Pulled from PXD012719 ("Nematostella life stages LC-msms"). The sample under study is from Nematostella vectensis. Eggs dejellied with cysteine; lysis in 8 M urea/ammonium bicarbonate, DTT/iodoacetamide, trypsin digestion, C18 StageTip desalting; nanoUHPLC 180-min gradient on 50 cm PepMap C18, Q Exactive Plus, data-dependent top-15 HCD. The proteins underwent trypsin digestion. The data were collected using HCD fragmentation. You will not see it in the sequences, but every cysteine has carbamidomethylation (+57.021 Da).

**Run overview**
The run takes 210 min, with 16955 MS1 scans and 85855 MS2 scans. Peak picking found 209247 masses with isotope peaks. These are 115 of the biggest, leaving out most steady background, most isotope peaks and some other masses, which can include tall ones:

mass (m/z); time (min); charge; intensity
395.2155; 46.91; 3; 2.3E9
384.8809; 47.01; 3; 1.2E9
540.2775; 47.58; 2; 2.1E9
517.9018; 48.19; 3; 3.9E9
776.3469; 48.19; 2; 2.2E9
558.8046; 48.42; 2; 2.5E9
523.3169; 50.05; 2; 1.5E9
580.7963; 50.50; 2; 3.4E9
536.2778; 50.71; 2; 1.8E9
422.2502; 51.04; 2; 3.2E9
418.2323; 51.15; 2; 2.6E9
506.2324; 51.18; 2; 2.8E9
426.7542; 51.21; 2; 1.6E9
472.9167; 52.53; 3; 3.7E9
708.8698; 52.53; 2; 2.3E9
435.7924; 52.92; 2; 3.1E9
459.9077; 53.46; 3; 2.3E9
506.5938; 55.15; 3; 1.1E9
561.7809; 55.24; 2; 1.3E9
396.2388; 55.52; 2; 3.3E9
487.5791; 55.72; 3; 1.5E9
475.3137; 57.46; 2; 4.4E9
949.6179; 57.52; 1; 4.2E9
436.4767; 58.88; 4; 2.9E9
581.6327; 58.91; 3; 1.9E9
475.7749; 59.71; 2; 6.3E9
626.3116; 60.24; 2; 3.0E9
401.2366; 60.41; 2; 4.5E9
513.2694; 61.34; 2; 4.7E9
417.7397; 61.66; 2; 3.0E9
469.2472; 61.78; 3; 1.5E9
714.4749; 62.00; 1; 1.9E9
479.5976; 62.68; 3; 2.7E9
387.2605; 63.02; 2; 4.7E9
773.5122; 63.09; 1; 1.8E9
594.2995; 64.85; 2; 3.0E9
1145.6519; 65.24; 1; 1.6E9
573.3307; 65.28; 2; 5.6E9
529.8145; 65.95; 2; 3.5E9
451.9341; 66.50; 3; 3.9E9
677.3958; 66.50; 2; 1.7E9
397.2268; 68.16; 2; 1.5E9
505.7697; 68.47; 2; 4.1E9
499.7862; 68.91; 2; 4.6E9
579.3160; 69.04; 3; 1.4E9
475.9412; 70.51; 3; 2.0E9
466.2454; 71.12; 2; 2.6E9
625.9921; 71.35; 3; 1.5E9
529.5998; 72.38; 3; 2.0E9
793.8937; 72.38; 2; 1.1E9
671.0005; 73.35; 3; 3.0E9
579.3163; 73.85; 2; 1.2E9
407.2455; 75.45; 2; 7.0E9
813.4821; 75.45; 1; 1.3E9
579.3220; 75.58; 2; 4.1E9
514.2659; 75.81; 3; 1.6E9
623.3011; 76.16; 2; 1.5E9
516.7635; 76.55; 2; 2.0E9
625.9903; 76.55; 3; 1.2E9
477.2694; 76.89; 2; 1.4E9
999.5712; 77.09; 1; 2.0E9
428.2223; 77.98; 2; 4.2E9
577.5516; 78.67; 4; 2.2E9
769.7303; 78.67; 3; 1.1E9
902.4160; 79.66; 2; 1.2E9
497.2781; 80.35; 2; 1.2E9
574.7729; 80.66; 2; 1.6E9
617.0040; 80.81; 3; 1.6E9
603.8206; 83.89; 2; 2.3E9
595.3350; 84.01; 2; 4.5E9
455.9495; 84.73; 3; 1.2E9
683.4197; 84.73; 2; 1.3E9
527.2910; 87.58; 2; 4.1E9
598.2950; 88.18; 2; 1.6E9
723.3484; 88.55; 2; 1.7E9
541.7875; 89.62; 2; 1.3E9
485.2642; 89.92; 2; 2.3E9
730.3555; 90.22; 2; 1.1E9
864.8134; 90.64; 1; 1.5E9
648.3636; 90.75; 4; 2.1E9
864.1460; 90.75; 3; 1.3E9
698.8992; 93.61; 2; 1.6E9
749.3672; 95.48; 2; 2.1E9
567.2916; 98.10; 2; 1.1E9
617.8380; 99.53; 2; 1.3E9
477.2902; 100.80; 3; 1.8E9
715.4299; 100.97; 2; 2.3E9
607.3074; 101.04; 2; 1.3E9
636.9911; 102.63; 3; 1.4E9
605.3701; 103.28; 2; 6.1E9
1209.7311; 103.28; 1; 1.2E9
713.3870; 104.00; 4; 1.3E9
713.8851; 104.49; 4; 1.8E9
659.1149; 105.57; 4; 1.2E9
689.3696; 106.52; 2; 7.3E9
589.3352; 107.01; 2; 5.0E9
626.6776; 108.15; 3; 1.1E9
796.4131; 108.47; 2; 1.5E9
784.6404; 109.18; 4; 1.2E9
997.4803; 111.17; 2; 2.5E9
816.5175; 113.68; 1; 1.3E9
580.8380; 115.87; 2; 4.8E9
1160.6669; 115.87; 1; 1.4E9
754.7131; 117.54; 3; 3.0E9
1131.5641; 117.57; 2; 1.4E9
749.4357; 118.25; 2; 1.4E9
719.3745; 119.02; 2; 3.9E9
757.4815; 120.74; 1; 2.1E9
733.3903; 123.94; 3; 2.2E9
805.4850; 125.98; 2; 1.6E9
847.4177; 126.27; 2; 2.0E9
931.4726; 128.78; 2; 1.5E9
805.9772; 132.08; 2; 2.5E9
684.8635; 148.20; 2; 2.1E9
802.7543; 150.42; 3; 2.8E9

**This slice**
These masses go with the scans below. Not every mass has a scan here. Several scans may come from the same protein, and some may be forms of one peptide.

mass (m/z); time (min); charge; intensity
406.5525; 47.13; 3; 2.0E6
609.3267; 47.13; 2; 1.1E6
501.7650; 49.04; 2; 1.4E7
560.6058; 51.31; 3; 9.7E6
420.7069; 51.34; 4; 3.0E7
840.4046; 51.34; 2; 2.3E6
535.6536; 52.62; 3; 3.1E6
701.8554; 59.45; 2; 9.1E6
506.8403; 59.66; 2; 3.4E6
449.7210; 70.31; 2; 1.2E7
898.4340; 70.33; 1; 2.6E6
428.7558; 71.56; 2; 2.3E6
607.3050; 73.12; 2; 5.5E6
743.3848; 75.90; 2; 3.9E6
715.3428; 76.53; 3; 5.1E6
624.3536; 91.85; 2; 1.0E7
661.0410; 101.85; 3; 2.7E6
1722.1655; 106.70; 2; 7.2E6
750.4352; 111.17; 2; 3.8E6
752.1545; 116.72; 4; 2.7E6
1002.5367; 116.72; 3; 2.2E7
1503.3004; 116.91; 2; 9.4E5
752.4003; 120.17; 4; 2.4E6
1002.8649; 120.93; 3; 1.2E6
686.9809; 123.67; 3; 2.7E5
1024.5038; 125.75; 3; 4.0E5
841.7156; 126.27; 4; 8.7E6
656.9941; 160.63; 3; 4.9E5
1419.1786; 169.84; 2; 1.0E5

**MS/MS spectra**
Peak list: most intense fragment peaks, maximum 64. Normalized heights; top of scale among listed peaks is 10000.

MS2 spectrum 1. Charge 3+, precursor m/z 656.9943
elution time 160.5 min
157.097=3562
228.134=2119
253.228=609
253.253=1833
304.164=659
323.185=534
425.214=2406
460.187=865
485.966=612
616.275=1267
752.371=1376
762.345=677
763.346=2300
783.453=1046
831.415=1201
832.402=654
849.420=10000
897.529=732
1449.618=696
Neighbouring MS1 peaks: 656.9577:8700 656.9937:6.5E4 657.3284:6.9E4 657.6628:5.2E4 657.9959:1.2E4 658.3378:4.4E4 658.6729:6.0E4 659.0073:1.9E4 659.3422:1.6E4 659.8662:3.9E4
Possible sequences: {"[+43.0058]-LAMQEFMLLPTGASNFR": 0.40}
Source protein: Enolase (NEMVEDRAFT_v1g229475, A7S5Z0), if the peptide is right
Ion assignments: b1 (157.097), b2 (228.134), y8++ (425.214), AMQE internal (460.187), b5 (616.275), y7 (752.371), b6 (763.346), y8-H2O (831.415), y8-NH3 (832.402), y8 (849.420)

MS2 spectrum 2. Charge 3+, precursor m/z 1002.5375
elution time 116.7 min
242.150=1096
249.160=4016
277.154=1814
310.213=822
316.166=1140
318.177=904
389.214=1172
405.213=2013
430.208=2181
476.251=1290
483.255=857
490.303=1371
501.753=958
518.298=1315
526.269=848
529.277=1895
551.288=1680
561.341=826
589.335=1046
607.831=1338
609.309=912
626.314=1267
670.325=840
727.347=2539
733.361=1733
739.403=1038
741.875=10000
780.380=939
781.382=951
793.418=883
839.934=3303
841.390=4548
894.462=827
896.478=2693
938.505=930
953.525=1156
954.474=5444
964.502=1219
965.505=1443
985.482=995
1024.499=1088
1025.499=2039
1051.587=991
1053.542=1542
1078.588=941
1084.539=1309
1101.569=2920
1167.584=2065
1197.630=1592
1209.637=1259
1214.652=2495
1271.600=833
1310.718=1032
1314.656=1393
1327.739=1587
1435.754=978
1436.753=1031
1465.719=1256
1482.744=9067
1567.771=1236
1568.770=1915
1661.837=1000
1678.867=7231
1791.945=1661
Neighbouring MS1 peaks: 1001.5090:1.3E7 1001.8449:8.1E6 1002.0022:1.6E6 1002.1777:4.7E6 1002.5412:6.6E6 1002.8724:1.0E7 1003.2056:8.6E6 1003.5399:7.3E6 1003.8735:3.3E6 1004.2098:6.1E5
Possible sequences: {"YIAGLAGNNQVILPVPAFNVINGGSHAGNK": 0.99}
Source protein: Enolase (NEMVEDRAFT_v1g229475, A7S5Z0)
Ion assignments: IAG internal (242.150), a2 (249.160), b2 (277.154), LPV internal (310.213), PAF internal (316.166), y3 (318.177), y4 (389.214), b4 (405.213), PAFN internal (430.208), a5 (490.303), b5 (518.298), y5 (526.269), PAFNV internal (529.277), a6 (561.341), b6 (589.335), y7 (670.325), y8 (727.347), y15-NH3++ (733.361), y15++ (741.875), y17++ (839.934), y9 (841.390), y18++ (896.478), y10 (954.474), b10-NH3 (985.482), y11 (1053.542), b11-NH3 (1084.539), b11 (1101.569), y12 (1167.584), b12-NH3 (1197.630), b12 (1214.652), b13-NH3 (1310.718), y13 (1314.656), b13 (1327.739), y15-NH3 (1465.719), y15 (1482.744), y17-NH3 (1661.837), y17 (1678.867), y18 (1791.945)

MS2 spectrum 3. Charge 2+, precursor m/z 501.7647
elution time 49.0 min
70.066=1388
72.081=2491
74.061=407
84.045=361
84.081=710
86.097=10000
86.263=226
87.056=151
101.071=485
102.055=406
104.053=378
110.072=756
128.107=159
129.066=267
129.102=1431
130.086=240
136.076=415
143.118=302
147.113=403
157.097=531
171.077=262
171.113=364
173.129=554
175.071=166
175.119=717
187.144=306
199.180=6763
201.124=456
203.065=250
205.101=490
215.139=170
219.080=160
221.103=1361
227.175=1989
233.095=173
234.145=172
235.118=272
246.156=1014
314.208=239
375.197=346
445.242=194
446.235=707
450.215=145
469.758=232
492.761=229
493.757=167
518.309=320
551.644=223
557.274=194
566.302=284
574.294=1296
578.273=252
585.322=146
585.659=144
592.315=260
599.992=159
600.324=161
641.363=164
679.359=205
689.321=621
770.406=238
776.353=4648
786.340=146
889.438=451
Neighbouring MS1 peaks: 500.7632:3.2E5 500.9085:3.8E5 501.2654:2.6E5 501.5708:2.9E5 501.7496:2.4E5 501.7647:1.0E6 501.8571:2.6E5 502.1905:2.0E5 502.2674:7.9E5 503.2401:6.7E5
Possible sequences: {"LLSDQAEAR": 0.99}
Source protein: Ribosomal protein L19 (NEMVEDRAFT_v1g248539, A7T1P0)
Ion assignments: immonium E-H2O (84.045), immonium L/I (86.097), immonium Q (101.071), immonium E (102.055), LS-CO internal (173.129), SD-CO internal (175.071), y1 (175.119), a2 (199.180), LS internal (201.124), SD internal (203.065), b2 (227.175), y2 (246.156), b3 (314.208), y3 (375.197), y4 (446.235), precursor-H2O++ (492.761), y5 (574.294), y6 (689.321), y7 (776.353), y8 (889.438)

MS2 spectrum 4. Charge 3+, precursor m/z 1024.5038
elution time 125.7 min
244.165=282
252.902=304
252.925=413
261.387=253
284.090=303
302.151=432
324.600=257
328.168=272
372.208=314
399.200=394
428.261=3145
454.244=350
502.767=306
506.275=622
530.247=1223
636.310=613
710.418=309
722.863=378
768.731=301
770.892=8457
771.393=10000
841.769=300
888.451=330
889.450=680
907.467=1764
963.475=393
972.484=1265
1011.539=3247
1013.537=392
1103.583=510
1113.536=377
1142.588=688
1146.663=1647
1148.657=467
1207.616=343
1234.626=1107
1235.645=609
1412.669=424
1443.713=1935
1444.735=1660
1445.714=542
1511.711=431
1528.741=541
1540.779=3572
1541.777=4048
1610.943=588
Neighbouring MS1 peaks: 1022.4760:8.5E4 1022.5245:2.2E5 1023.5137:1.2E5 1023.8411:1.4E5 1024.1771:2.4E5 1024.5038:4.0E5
Possible sequences: {"LSAPAQGPGGAPVMYMPPGFMPMQQVPVGR isolated at M+3": 0.90}
Source protein: C2 domain-containing protein (NEMVEDRAFT_v1g2545, A7T4P5)
Ion assignments: a3 (244.165), PGF internal (302.151), PVM internal (328.168), PPGF internal (399.200), y4 (428.261), y9++ (506.275), PPGFM internal (530.247), y14++ (770.892), y14++ 13C (771.393), b11-H2O (889.450), b11 (907.467), y9 (1011.539), b13 (1103.583), y10 (1142.588), b14 (1234.626), y13 (1443.713), b16-NH3 (1511.711), b16 (1528.741), y14 (1540.779), y14 13C (1541.777)

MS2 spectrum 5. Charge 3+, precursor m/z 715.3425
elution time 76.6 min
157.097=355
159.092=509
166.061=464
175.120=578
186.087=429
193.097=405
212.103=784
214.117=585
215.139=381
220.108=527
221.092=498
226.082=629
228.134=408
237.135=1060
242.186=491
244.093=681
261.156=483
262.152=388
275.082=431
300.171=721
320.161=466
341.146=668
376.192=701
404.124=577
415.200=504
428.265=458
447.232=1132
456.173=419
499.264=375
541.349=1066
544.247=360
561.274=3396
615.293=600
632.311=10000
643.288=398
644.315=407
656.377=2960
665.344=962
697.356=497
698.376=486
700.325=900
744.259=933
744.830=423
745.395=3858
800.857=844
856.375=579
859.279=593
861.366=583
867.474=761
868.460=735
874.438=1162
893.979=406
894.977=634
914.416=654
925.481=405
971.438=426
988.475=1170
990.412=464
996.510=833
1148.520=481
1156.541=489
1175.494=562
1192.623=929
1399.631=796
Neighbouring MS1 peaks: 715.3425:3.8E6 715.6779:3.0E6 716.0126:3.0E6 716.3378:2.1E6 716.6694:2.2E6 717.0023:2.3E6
Possible sequences: {"KIWLDPNECNEIANANSR": 0.99}
Source protein: Ribosomal protein L19 (NEMVEDRAFT_v1g248539, A7T1P0)
Ion assignments: immonium W (159.092), y1 (175.120), AN internal (186.087), PN internal (212.103), NE-H2O internal (226.082), b2 (242.186), NE internal (244.093), y2 (262.152), CN internal (275.082), IW internal (300.171), PNE internal (341.146), y3 (376.192), NEC internal (404.124), WLD internal (415.200), b3 (428.265), y4 (447.232), DPNE internal (456.173), b4 (541.349), y5-NH3 (544.247), y5 (561.274), y6 (632.311), b5 (656.377), b11++ (700.325), PNECNE internal (744.259), y13++ (744.830), y7 (745.395), b7 (867.474), y8 (874.438), y9 (988.475), b8 (996.510), y10 (1148.520), b9 (1156.541), b11 (1399.631)

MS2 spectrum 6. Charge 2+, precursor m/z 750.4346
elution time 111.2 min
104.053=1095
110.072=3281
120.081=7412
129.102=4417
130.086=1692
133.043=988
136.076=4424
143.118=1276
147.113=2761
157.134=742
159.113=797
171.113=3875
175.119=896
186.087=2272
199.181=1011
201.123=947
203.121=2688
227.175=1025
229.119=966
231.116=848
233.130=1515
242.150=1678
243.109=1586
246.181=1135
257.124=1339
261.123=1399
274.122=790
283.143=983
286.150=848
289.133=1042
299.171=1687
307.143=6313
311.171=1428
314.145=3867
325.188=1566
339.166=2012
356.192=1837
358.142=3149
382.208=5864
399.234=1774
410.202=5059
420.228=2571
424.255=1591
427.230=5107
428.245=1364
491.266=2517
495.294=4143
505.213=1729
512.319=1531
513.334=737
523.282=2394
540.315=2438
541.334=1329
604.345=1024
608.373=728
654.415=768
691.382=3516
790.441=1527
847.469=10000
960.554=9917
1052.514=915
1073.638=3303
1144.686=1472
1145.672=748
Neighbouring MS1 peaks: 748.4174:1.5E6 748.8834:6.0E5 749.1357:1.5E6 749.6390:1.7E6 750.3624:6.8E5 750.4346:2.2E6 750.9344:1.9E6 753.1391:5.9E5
Possible sequences: {"LGANAILGVSLAICK": 0.99}
Source protein: Enolase (NEMVEDRAFT_v1g229475, A7S5Z0)
Ion assignments: y1-H2O (129.102), y1-NH3 (130.086), immonium C(cam) (133.043), a2 (143.118), y1 (147.113), b2 (171.113), AN internal (186.087), IL-CO internal (199.181), SL internal (201.123), IL internal (227.175), b3 (242.150), GAN internal (243.109), ANA internal (257.124), IC internal (274.122), y2-H2O (289.133), NAI internal (299.171), y2 (307.143), GANA internal (314.145), b4-NH3 (339.166), b4 (356.192), a5 (399.234), b5-NH3 (410.202), y3 (420.228), b5 (427.230), y4 (491.266), a6 (512.319), b6-NH3 (523.282), b6 (540.315), y5 (604.345), y6 (691.382), y7 (790.441), y8 (847.469), y9 (960.554), y10 (1073.638), y11 (1144.686)

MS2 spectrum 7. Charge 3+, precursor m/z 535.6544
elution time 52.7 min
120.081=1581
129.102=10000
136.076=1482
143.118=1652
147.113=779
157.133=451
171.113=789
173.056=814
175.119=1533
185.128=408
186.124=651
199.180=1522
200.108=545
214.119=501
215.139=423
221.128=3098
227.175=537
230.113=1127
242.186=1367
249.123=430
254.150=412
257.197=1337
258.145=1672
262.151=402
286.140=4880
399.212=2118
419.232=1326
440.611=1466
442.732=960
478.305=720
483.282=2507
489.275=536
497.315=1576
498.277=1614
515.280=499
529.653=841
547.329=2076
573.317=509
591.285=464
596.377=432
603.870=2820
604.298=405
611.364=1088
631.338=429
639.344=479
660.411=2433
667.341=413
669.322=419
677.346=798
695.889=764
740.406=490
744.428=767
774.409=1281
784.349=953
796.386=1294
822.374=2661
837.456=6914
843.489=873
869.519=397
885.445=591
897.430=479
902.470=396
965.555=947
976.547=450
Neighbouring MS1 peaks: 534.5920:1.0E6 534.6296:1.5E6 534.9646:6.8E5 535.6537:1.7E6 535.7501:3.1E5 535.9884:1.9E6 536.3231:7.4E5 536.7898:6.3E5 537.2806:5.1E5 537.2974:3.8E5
Possible sequences: {"DGLIIKKPEIVHSR": 0.99}
Source protein: Ribosomal protein L19 (NEMVEDRAFT_v1g248539, A7T1P0)
Ion assignments: GL-CO internal (143.118), GL internal (171.113), b2 (173.056), y1 (175.119), LI-CO internal (199.180), y3++ (200.108), LI internal (227.175), IK internal (242.186), KK internal (257.197), a3 (258.145), y2 (262.151), b3 (286.140), y3 (399.212), y7++ (419.232), y11+++ (440.611), y12+++ (478.305), y8++ (483.282), y13+++ (497.315), y4 (498.277), precursor-H2O+++ (529.653), y9++ (547.329), b11++ (603.870), y5 (611.364), y11++ (660.411), y6 (740.406), y7 (837.456), y8 (965.555)

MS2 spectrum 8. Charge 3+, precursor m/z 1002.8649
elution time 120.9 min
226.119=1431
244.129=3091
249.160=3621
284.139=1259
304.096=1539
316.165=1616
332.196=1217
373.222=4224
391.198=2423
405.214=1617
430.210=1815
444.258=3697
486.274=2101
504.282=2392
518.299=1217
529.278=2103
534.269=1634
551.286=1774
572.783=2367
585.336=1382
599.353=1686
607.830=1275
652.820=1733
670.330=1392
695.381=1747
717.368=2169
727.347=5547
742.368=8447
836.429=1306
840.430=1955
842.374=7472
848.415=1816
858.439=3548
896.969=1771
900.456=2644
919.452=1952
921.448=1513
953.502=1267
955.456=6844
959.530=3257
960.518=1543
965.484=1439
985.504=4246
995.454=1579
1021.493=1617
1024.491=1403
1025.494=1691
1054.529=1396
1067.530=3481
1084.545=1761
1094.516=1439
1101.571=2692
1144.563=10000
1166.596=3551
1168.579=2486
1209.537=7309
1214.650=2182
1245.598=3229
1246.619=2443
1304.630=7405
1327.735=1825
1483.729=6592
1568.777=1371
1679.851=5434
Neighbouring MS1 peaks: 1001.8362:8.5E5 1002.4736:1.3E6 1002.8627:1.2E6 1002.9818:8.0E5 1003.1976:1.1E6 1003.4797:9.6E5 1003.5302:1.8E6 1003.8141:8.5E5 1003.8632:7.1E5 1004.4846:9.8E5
Against scan 2, the neutral mass is about 0.98 Da heavier. The peaks in common include scan 2's b4, b5, b11, b12, b13, y7 and y8. Moved by the same mass: scan 2's y9 to 842.374, y10 to 955.456, y11 to 1054.529, y12 to 1168.579, y15 to 1483.729.
Possible sequences: {"YIAGLAGNNQVILPVPAFNVIN[+0.9840]GGSHAGNK": 0.90}
Source protein: Enolase (NEMVEDRAFT_v1g229475, A7S5Z0)
Ion assignments: y2-NH3 (244.129), a2 (249.160), PAF internal (316.165), b4 (405.214), PAFN internal (430.210), b5 (518.299), PAFNV internal (529.278), y7 (670.330), y8 (727.347), y15++ (742.368), y17++ (840.430), y9 (842.374), y18++ (896.969), y19++ (953.502), y10 (955.456), y11 (1054.529), b11-NH3 (1084.545), b11 (1101.571), y12 (1168.579), b12 (1214.650), b13 (1327.735), y15 (1483.729), y17 (1679.851)

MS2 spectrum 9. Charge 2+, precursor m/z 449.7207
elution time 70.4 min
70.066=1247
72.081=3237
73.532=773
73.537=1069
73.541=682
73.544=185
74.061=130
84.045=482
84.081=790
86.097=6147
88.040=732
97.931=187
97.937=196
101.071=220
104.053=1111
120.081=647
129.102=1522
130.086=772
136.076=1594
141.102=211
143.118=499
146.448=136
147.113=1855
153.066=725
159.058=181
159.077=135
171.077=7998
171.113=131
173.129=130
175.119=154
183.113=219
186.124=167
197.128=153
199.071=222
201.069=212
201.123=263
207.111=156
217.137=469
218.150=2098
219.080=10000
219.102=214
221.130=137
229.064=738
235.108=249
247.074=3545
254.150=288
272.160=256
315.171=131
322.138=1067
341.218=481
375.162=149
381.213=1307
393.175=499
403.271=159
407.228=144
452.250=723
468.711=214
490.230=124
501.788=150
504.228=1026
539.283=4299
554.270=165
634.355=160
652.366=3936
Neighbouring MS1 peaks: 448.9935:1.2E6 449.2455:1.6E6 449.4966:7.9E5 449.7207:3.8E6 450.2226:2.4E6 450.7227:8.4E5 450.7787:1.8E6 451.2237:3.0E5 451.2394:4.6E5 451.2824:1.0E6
Possible sequences: {"DMLSAYAK": 0.99}
Source protein: Ribosomal protein L19 (NEMVEDRAFT_v1g248539, A7T1P0)
Ion assignments: immonium K-NH3 (84.081), immonium L/I (86.097), a1 (88.040), immonium M (104.053), y1-H2O (129.102), y1-NH3 (130.086), immonium Y (136.076), y1 (147.113), SA internal (159.077), y2-NH3 (201.123), AY-CO internal (207.111), y2 (218.150), a2 (219.080), b2-H2O (229.064), AY internal (235.108), b2 (247.074), LSA-H2O internal (254.150), LSA internal (272.160), SAY internal (322.138), y3 (381.213), SAYA internal (393.175), y4 (452.250), y5 (539.283), y6-H2O (634.355), y6 (652.366)

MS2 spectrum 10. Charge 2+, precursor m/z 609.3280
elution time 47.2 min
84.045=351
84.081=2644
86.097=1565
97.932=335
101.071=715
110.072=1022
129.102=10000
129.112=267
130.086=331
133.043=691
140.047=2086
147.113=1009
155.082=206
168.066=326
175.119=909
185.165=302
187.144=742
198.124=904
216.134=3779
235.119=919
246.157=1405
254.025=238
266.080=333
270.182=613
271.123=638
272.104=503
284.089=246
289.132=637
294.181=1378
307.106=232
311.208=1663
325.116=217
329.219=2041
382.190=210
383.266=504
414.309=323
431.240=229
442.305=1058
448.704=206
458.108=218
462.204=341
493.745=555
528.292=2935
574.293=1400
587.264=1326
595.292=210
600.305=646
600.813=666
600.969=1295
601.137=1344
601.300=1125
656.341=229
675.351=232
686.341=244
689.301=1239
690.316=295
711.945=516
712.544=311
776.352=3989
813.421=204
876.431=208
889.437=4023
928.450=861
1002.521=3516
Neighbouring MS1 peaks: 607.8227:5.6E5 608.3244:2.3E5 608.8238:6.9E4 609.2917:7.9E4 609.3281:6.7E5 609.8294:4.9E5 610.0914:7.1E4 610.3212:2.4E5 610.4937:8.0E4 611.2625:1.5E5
Against scan 3, the neutral mass is about 215.13 Da heavier. The peaks in common include that scan's y1, y2, y5, y7 and y8. Shifted by that mass: that scan's b2 to 442.305 (b4 here).
Possible sequences: {"SKLLSDQAEAR": 0.99}
Source protein: Ribosomal protein L19 (NEMVEDRAFT_v1g248539, A7T1P0)
Ion assignments: immonium E-H2O (84.045), immonium K-NH3 (84.081), immonium L/I (86.097), immonium Q (101.071), immonium R (129.112), y1 (175.119), b2-H2O (198.124), b2 (216.134), y2 (246.157), b3-H2O (311.208), b3 (329.219), a4 (414.309), b4 (442.305), y5 (574.293), precursor-NH3++ (600.813), y7 (776.352), y8 (889.437), y9 (1002.521)

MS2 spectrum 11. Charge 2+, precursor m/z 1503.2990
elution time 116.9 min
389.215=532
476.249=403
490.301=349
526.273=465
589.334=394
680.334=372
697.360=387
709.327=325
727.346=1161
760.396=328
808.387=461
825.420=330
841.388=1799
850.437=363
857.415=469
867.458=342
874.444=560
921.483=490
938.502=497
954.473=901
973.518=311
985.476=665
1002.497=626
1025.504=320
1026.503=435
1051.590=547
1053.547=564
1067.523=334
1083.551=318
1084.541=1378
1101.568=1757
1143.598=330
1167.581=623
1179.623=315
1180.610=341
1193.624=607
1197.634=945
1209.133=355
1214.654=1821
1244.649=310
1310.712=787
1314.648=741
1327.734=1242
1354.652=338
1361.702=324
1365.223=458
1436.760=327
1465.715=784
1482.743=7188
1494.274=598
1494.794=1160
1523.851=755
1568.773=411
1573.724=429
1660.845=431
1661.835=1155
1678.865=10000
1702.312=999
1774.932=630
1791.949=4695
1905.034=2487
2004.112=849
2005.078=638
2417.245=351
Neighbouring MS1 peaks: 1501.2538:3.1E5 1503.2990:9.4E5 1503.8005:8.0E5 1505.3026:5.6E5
The same neutral mass as scan 2, at another charge and at about the same time. Shared peaks include scan 2's y9, y10, y11, y12, y13, y15, y17 and y18.
Possible sequences: {"YIAGLAGNNQVILPVPAFNVINGGSHAGNK": 0.99}
Source protein: Enolase (NEMVEDRAFT_v1g229475, A7S5Z0)
Ion assignments: y4 (389.215), y5 (526.273), b6 (589.334), y8-H2O (709.327), y8 (727.346), b8 (760.396), y9 (841.388), b9-NH3 (857.415), b9 (874.444), y10 (954.473), b10-NH3 (985.476), b10 (1002.497), y11 (1053.547), b11-H2O (1083.551), b11-NH3 (1084.541), b11 (1101.568), y12 (1167.581), y23++ (1180.610), b12-NH3 (1197.634), y24++ (1209.133), b12 (1214.654), y25++ (1244.649), b13-NH3 (1310.712), y13 (1314.648), b13 (1327.734), y28++ (1365.223), y15-NH3 (1465.715), y15 (1482.743), precursor-H2O++ (1494.274), precursor-NH3++ (1494.794), b15 (1523.851), y17-H2O (1660.845), y17-NH3 (1661.835), y17 (1678.865), y18-NH3 (1774.932), y18 (1791.949), y19 (1905.034), y20 (2004.112), y24 (2417.245)

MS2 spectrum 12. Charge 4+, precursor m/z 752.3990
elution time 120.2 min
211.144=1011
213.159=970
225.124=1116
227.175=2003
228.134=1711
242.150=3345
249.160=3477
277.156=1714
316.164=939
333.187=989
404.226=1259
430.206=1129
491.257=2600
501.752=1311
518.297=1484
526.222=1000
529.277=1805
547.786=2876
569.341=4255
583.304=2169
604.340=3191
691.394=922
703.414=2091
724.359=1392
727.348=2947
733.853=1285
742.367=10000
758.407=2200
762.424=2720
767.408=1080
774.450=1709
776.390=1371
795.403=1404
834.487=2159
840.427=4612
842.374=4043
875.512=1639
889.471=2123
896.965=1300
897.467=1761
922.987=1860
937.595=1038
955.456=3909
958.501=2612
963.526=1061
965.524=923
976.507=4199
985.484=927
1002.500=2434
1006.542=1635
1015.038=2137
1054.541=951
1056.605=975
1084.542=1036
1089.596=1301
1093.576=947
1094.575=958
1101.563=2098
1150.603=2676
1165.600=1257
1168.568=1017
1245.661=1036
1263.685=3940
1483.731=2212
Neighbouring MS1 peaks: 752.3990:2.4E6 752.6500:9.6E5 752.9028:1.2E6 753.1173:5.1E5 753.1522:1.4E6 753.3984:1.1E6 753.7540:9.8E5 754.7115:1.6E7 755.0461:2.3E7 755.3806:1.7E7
The same neutral mass as scan 8, at another charge. Shared peaks include that scan's y8, y9, y10, y12, y15, y15++, y17++ and y18++.
Possible sequences: {"YIAGLAGNNQVILPVPAFNVIN[+0.9840]GGSHAGNK": 0.90}
Source protein: Enolase (NEMVEDRAFT_v1g229475, A7S5Z0)
Ion assignments: IAG internal (242.150), a2 (249.160), b2 (277.156), PAF internal (316.164), PAFN internal (430.206), b5 (518.297), PAFNV internal (529.277), y8 (727.348), y15-NH3++ (733.853), y15++ (742.367), y17++ (840.427), y9 (842.374), y18++ (896.965), y18++ 13C (897.467), y10 (955.456), b10 (1002.500), b11-NH3 (1084.542), b11 (1101.563), y12 (1168.568), y15 (1483.731)

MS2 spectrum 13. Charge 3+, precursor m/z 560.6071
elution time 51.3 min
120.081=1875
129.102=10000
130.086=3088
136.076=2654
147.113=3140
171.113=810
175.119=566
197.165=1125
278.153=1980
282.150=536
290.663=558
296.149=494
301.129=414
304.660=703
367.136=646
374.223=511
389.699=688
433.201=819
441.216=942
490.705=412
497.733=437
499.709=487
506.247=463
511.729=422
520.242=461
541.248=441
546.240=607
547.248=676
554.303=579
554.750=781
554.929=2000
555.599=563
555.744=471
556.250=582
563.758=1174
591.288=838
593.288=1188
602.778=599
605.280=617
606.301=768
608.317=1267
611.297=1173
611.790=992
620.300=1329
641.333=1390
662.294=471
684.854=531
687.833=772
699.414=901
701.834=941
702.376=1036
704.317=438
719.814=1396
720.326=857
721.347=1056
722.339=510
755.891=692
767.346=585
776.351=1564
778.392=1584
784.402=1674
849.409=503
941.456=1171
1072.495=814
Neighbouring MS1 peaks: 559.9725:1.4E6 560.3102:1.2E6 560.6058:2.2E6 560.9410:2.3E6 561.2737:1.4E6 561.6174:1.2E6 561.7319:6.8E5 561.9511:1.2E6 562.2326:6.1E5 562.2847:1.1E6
Possible sequences: {"KIDNHMYHSLYMK": 0.99}
Source protein: Ribosomal protein L19 (NEMVEDRAFT_v1g248539, A7T1P0)
Ion assignments: y1-H2O (129.102), y1-NH3 (130.086), immonium Y (136.076), y1 (147.113), y2 (278.153), b5-NH3++ (296.149), YH internal (301.129), b5++ (304.660), DNH internal (367.136), y6++ (389.699), y3 (441.216), b8-NH3++ (511.729), b8++ (520.242), y4 (554.303), b9-H2O++ (554.750), precursor-NH3+++ (554.929), b9++ (563.758), b5-NH3 (591.288), y9++ (605.280), b5 (608.317), b10-H2O++ (611.297), b10-NH3++ (611.790), b10++ (620.300), y5 (641.333), b11++ (701.834), y11++ (719.814), b6-H2O (721.347), b12++ (767.346), y12++ (776.351), y6 (778.392), y7 (941.456), y8 (1072.495)

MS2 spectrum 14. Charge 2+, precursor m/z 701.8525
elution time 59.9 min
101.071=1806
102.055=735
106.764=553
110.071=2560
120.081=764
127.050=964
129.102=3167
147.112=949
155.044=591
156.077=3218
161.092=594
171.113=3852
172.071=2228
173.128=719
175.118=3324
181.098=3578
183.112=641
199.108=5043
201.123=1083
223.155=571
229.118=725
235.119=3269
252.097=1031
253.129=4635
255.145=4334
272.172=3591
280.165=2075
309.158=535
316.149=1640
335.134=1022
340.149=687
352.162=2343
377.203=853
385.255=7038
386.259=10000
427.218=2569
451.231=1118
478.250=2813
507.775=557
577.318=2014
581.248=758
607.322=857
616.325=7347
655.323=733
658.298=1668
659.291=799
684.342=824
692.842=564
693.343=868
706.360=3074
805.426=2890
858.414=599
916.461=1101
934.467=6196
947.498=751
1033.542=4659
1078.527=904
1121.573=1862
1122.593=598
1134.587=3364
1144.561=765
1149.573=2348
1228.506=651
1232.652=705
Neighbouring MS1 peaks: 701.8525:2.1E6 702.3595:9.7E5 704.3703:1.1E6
Possible sequences: {"GNPTVEVEVTTEK": 0.90}
Source protein: Enolase (NEMVEDRAFT_v1g229475, A7S5Z0)
Ion assignments: immonium E (102.055), y1-H2O (129.102), y1 (147.112), b2-NH3 (155.044), b2 (172.071), b3-NH3 (252.097), b4-H2O (352.162), y3 (377.203), PTVE internal (427.218), b5-H2O (451.231), y4 (478.250), y5 (577.318), y11-H2O++ (607.322), y11++ (616.325), precursor-H2O++ (692.842), precursor-NH3++ (693.343), y6 (706.360), y7 (805.426), y8-H2O (916.461), y8 (934.467), y9 (1033.542), y10 (1134.587)

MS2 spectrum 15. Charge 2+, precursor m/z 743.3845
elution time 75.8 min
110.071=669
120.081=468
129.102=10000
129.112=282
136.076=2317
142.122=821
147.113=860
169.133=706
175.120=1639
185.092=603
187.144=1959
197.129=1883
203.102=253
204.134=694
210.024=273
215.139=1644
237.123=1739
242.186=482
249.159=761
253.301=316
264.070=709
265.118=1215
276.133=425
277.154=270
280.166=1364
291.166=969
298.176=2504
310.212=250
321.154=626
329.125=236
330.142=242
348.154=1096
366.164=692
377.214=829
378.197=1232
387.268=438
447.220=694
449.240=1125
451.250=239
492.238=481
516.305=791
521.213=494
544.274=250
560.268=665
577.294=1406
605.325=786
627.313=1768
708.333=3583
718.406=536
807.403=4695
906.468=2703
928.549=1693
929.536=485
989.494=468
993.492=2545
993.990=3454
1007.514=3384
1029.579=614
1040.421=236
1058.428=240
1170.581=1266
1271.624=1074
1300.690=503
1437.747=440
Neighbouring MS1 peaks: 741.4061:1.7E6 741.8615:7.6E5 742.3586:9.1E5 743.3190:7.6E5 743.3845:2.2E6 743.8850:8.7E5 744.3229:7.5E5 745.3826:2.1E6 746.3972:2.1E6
Possible sequences: {"LTTYTVVMQASSGK": 0.99}
Source protein: Acid ceramidase (NEMVEDRAFT_v1g246414, A7SNP3)
Ion assignments: y1-H2O (129.102), immonium Y (136.076), y1 (147.113), TT-H2O internal (185.092), a2 (187.144), b2-H2O (197.129), TT internal (203.102), y2 (204.134), b2 (215.139), TY-CO internal (237.123), TY internal (265.118), y3 (291.166), b3-H2O (298.176), TTY-H2O internal (348.154), TTY internal (366.164), y4 (378.197), y6-NH3 (560.268), y6 (577.294), y12-H2O++ (627.313), y7 (708.333), y8 (807.403), y9 (906.468), y10 (1007.514), y11 (1170.581), y12 (1271.624)

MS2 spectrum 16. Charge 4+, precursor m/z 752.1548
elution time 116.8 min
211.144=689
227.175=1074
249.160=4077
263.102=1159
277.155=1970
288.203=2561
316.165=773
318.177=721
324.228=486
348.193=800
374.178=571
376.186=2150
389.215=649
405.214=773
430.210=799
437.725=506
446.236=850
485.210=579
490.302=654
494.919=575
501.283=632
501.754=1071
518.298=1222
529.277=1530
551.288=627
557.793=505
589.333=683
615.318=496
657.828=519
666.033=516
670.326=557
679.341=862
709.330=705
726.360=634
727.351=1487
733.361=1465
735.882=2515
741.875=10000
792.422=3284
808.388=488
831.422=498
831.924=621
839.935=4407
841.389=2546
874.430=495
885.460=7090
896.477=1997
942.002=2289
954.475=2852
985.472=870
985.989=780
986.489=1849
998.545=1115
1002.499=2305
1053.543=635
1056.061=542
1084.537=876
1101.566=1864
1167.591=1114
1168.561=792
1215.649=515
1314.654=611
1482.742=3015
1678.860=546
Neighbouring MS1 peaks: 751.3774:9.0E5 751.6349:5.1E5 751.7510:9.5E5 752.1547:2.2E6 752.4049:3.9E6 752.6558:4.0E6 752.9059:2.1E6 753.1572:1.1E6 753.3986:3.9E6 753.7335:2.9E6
Same neutral mass as scan 2, at another charge and at about the same time. The peaks in common include scan 2's y11, y12, y13, y15, y15++, y17, y17++ and y18++.
Possible sequences: {"YIAGLAGNNQVILPVPAFNVINGGSHAGNK": 0.99}
Source protein: Enolase (NEMVEDRAFT_v1g229475, A7S5Z0)
Ion assignments: LP internal (211.144), IL internal (227.175), a2 (249.160), b2 (277.155), PAF internal (316.165), y3 (318.177), ILP internal (324.228), b3 (348.193), y4 (389.215), b4 (405.214), PAFN internal (430.210), a5 (490.302), y15+++ (494.919), b5 (518.298), PAFNV internal (529.277), b6 (589.333), y13++ (657.828), y7 (670.326), y8-H2O (709.330), y8 (727.351), y15-NH3++ (733.361), y15++ (741.875), y17-NH3++ (831.422), y17-NH3++ 13C (831.924), y17++ (839.935), y9 (841.389), y18++ (896.477), y10 (954.475), b10-NH3 (985.472), b10 (1002.499), y11 (1053.543), b11-NH3 (1084.537), b11 (1101.566), y12 (1167.591), y13 (1314.654), y15 (1482.742), y17 (1678.860)

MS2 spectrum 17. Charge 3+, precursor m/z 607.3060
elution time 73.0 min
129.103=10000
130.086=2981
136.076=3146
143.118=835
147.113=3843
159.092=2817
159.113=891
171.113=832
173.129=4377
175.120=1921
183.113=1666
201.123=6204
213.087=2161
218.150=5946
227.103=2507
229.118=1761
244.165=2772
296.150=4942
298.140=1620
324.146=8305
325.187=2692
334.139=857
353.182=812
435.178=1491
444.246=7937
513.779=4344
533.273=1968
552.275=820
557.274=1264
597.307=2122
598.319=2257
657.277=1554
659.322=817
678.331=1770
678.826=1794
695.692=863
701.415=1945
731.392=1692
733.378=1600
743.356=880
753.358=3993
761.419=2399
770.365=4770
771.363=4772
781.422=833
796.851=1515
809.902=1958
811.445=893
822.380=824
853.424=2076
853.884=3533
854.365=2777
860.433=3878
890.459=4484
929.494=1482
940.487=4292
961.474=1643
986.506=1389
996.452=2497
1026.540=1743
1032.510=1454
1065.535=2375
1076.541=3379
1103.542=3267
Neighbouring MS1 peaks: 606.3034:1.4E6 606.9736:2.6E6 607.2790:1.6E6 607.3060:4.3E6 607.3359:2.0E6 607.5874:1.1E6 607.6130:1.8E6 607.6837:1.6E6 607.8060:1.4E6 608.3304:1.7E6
Possible sequences: {"ISIGMDVAASEFHKEGK isolated at M+1": 0.99}
Source protein: Enolase (NEMVEDRAFT_v1g229475, A7S5Z0)
Ion assignments: y1-H2O (129.103), y1-NH3 (130.086), y1 (147.113), a2 (173.129), b2-H2O (183.113), b2 (201.123), y4-NH3 (444.246), y10++ (552.275), y5 (598.319), y12++ (659.322), y14++ (753.358), y15++ (809.902), y16++ (853.424), y8 (961.474), y9 (1032.510), y10 (1103.542)

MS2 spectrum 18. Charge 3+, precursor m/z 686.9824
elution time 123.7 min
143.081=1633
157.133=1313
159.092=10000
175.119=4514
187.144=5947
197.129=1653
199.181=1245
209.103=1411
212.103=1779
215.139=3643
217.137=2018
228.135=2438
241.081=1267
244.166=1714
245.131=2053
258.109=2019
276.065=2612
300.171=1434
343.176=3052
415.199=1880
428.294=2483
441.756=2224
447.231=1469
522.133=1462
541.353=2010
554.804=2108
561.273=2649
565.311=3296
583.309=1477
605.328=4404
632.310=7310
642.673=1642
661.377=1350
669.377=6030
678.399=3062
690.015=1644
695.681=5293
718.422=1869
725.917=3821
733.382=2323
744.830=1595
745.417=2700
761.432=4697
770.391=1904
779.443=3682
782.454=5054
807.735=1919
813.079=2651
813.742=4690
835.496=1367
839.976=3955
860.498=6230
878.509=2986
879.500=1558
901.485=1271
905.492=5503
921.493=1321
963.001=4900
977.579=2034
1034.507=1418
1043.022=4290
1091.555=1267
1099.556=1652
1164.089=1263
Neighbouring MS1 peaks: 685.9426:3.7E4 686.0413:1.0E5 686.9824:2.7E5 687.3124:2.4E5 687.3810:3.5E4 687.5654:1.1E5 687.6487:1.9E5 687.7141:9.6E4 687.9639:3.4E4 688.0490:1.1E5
Possible sequences: {"[+43.0058]-IWLDPNECNEIANANSR": 0.35}
Source protein: Ribosomal protein L19 (NEMVEDRAFT_v1g248539, A7T1P0), if the peptide is right
Ion assignments: immonium W (159.092), y1 (175.119), b2 (343.176), y4 (447.231), y5 (561.273), y6 (632.310), y13++ (744.830)

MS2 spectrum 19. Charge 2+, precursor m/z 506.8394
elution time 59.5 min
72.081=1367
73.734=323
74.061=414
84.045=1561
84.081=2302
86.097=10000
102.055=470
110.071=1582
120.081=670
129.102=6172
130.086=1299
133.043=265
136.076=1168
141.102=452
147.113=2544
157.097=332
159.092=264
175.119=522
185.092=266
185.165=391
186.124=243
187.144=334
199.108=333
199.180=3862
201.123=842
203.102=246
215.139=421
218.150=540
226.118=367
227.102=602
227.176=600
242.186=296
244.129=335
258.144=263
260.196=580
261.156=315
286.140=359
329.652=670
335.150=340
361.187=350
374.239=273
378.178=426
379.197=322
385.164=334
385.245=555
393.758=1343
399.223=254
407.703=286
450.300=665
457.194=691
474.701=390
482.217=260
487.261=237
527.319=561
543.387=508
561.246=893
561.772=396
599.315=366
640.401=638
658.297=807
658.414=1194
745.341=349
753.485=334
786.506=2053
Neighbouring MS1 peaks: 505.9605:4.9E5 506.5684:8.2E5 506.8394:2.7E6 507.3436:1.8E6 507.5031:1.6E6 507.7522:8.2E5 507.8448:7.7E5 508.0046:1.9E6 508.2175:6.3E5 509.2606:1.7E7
Possible sequences: {"LIKDGLIIK": 0.90}
Source protein: Ribosomal protein L19 (NEMVEDRAFT_v1g248539, A7T1P0)
Ion assignments: immonium K-NH3 (84.081), immonium L/I (86.097), y1-H2O (129.102), y1-NH3 (130.086), y1 (147.113), a2 (199.180), b2 (227.176), y2-H2O (242.186), KD internal (244.129), y2 (260.196), DGL internal (286.140), y7-NH3++ (385.245), y7++ (393.758), DGLI internal (399.223), y8++ (450.300), b5 (527.319), y5 (543.387), b6 (640.401), y6 (658.414), b7 (753.485), y7 (786.506)

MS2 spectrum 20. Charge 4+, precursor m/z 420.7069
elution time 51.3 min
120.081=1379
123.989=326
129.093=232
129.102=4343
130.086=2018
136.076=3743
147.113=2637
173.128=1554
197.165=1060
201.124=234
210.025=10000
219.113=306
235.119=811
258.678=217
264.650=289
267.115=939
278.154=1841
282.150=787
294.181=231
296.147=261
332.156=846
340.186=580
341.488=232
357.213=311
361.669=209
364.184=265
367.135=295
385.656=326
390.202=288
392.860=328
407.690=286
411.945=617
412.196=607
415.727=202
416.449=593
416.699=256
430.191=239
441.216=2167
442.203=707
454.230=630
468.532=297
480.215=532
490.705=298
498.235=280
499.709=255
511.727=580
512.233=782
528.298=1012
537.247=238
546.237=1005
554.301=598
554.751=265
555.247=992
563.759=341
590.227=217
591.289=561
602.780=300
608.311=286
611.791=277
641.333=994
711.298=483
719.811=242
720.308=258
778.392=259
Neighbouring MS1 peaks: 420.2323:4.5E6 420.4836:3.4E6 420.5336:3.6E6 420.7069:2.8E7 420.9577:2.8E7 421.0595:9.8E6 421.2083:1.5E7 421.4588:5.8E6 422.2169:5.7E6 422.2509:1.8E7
Same neutral mass as scan 13, in a different charge state and at about the same time. Recurring here: that scan's b9++, y1, y2, y3, y4, y5, y6 and y11++.
Possible sequences: {"KIDNHMYHSLYMK": 0.99}
Source protein: Ribosomal protein L19 (NEMVEDRAFT_v1g248539, A7T1P0)
Ion assignments: y1-H2O (129.102), y1-NH3 (130.086), immonium Y (136.076), y1 (147.113), y2 (278.154), b5-NH3++ (296.147), b3-NH3 (340.186), b3 (357.213), b6-NH3++ (361.669), SLY internal (364.184), DNH internal (367.135), precursor-NH3++++ (416.449), precursor-NH3++++ 13C (416.699), y3 (441.216), b4-NH3 (454.230), y11+++ (480.215), b8-NH3++ (511.727), y4 (554.301), b9-H2O++ (554.751), b9-NH3++ (555.247), b9++ (563.759), b5-NH3 (591.289), b5 (608.311), b10-NH3++ (611.791), y5 (641.333), y11-NH3++ (711.298), y11++ (719.811), y11++ 13C (720.308), y6 (778.392)

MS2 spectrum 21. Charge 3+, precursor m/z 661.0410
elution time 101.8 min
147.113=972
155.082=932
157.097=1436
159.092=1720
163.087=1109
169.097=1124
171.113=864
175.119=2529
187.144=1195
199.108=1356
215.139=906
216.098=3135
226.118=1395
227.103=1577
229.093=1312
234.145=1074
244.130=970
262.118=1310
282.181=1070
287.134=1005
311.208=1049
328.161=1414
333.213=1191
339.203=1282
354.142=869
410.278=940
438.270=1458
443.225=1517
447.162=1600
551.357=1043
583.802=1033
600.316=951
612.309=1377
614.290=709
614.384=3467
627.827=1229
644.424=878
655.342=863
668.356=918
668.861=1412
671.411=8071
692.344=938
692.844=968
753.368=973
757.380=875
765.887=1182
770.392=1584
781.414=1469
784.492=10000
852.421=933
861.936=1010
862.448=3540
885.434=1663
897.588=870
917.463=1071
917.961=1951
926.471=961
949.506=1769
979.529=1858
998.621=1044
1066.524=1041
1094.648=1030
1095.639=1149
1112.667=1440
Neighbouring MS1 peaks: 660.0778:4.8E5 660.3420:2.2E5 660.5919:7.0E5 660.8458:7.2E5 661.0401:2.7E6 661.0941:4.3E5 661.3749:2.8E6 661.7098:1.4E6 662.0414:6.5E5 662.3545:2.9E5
Possible sequences: {"GVSQAVNNVNTIIGPALVSK": 0.99}
Source protein: Enolase (NEMVEDRAFT_v1g229475, A7S5Z0)
Ion assignments: y1 (147.113), GP internal (155.082), b2 (157.097), PA internal (169.097), AV internal (171.113), y4-NH3++ (215.139), SQ internal (216.098), b3-H2O (226.118), NN internal (229.093), y2 (234.145), b3 (244.130), PAL internal (282.181), SQA internal (287.134), VNN internal (328.161), y3 (333.213), IGPA internal (339.203), b5 (443.225), y6 (614.384), y7 (671.411), y8 (784.492), b9-NH3 (852.421), y10 (998.621), b11-H2O (1066.524), y11-H2O (1094.648), y11-NH3 (1095.639), y11 (1112.667)

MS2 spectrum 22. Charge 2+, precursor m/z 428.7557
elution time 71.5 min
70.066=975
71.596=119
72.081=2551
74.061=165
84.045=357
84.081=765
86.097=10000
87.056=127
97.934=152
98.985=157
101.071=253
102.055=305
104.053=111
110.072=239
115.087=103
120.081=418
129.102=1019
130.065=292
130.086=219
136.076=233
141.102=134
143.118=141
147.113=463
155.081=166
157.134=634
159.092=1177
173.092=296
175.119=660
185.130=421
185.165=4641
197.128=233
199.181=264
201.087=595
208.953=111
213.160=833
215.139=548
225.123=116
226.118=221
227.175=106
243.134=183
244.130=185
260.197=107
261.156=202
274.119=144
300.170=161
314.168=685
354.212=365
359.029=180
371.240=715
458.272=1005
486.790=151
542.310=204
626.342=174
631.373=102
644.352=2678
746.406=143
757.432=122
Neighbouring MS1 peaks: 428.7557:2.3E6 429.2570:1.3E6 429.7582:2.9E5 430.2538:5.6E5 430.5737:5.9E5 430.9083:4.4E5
Possible sequences: {"VIWSPVR": 0.95}
Source protein: Glutathione peroxidase (NEMVEDRAFT_v1g81388, A7RH42)
Ion assignments: immonium P (70.066), immonium V (72.081), immonium L/I (86.097), immonium W (159.092), y1 (175.119), a2 (185.165), PV internal (197.128), b2 (213.160), WS internal (274.119), IW internal (300.170), y5-NH3++ (314.168), y3-NH3 (354.212), y3 (371.240), y4 (458.272), y5-H2O (626.342), y5 (644.352), y6 (757.432)

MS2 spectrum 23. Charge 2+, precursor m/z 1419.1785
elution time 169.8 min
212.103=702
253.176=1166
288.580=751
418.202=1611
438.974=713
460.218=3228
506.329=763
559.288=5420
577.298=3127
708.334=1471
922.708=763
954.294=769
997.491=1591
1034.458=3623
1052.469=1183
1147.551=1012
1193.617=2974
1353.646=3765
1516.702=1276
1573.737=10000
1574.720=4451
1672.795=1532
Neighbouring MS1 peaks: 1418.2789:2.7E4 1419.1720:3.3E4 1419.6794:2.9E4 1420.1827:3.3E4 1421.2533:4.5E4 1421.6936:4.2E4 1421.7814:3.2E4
Possible sequences: none found

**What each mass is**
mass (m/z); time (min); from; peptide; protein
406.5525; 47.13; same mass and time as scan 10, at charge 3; SKLLSDQAEAR; Ribosomal protein L19 (A7T1P0)
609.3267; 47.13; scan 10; SKLLSDQAEAR; Ribosomal protein L19 (A7T1P0)
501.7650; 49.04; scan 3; LLSDQAEAR; Ribosomal protein L19 (A7T1P0)
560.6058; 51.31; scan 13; KIDNHMYHSLYMK; Ribosomal protein L19 (A7T1P0)
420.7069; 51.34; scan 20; KIDNHMYHSLYMK; Ribosomal protein L19 (A7T1P0)
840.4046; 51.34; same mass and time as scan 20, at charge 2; KIDNHMYHSLYMK; Ribosomal protein L19 (A7T1P0)
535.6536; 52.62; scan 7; DGLIIKKPEIVHSR; Ribosomal protein L19 (A7T1P0)
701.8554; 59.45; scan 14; GNPTVEVEVTTEK; Enolase (A7S5Z0)
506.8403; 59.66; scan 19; LIKDGLIIK; Ribosomal protein L19 (A7T1P0)
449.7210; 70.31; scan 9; DMLSAYAK; Ribosomal protein L19 (A7T1P0)
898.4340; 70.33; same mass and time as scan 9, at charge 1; DMLSAYAK; Ribosomal protein L19 (A7T1P0)
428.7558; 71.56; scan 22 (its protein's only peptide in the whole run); VIWSPVR; Glutathione peroxidase (A7RH42) (rests on one peptide)
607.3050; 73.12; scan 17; ISIGMDVAASEFHKEGK isolated at M+1; Enolase (A7S5Z0)
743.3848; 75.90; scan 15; LTTYTVVMQASSGK; Acid ceramidase (A7SNP3)
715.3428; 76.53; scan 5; KIWLDPNECNEIANANSR; Ribosomal protein L19 (A7T1P0)
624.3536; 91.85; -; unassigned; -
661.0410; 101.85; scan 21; GVSQAVNNVNTIIGPALVSK; Enolase (A7S5Z0)
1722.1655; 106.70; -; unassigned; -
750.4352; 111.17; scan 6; LGANAILGVSLAICK; Enolase (A7S5Z0)
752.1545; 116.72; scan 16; YIAGLAGNNQVILPVPAFNVINGGSHAGNK; Enolase (A7S5Z0)
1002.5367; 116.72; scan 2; YIAGLAGNNQVILPVPAFNVINGGSHAGNK; Enolase (A7S5Z0)
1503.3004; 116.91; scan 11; YIAGLAGNNQVILPVPAFNVINGGSHAGNK; Enolase (A7S5Z0)
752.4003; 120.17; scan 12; YIAGLAGNNQVILPVPAFNVIN[+0.9840]GGSHAGNK; Enolase (A7S5Z0)
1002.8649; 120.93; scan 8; YIAGLAGNNQVILPVPAFNVIN[+0.9840]GGSHAGNK; Enolase (A7S5Z0)
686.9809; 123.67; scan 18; [+43.0058]-IWLDPNECNEIANANSR (only a guess); Ribosomal protein L19 (A7T1P0), if the peptide is right
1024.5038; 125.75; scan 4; LSAPAQGPGGAPVMYMPPGFMPMQQVPVGR isolated at M+3; C2 domain-containing protein (A7T4P5)
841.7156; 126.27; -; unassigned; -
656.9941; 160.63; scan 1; [+43.0058]-LAMQEFMLLPTGASNFR (only a guess); Enolase (A7S5Z0), if the peptide is right
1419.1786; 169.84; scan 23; unassigned; -

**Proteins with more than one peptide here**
- Scans 2, 6, 8, 11, 12, 14, 16, 17 and 21: 5 peptides of Enolase (NEMVEDRAFT_v1g229475, A7S5Z0). These scans cover residues 16-28, 61-80, 106-120, 133-162 and 240-256 of its 434 residues. Scan 1 may belong here too.
- Scans 3, 5, 7, 9, 10, 13, 19 and 20: 7 peptides of Ribosomal protein L19 (NEMVEDRAFT_v1g248539, A7T1P0). These scans cover residues 21-38, 44-60, 114-126, 152-162 and 183-190 of its 196 residues. Scan 18 may belong here too.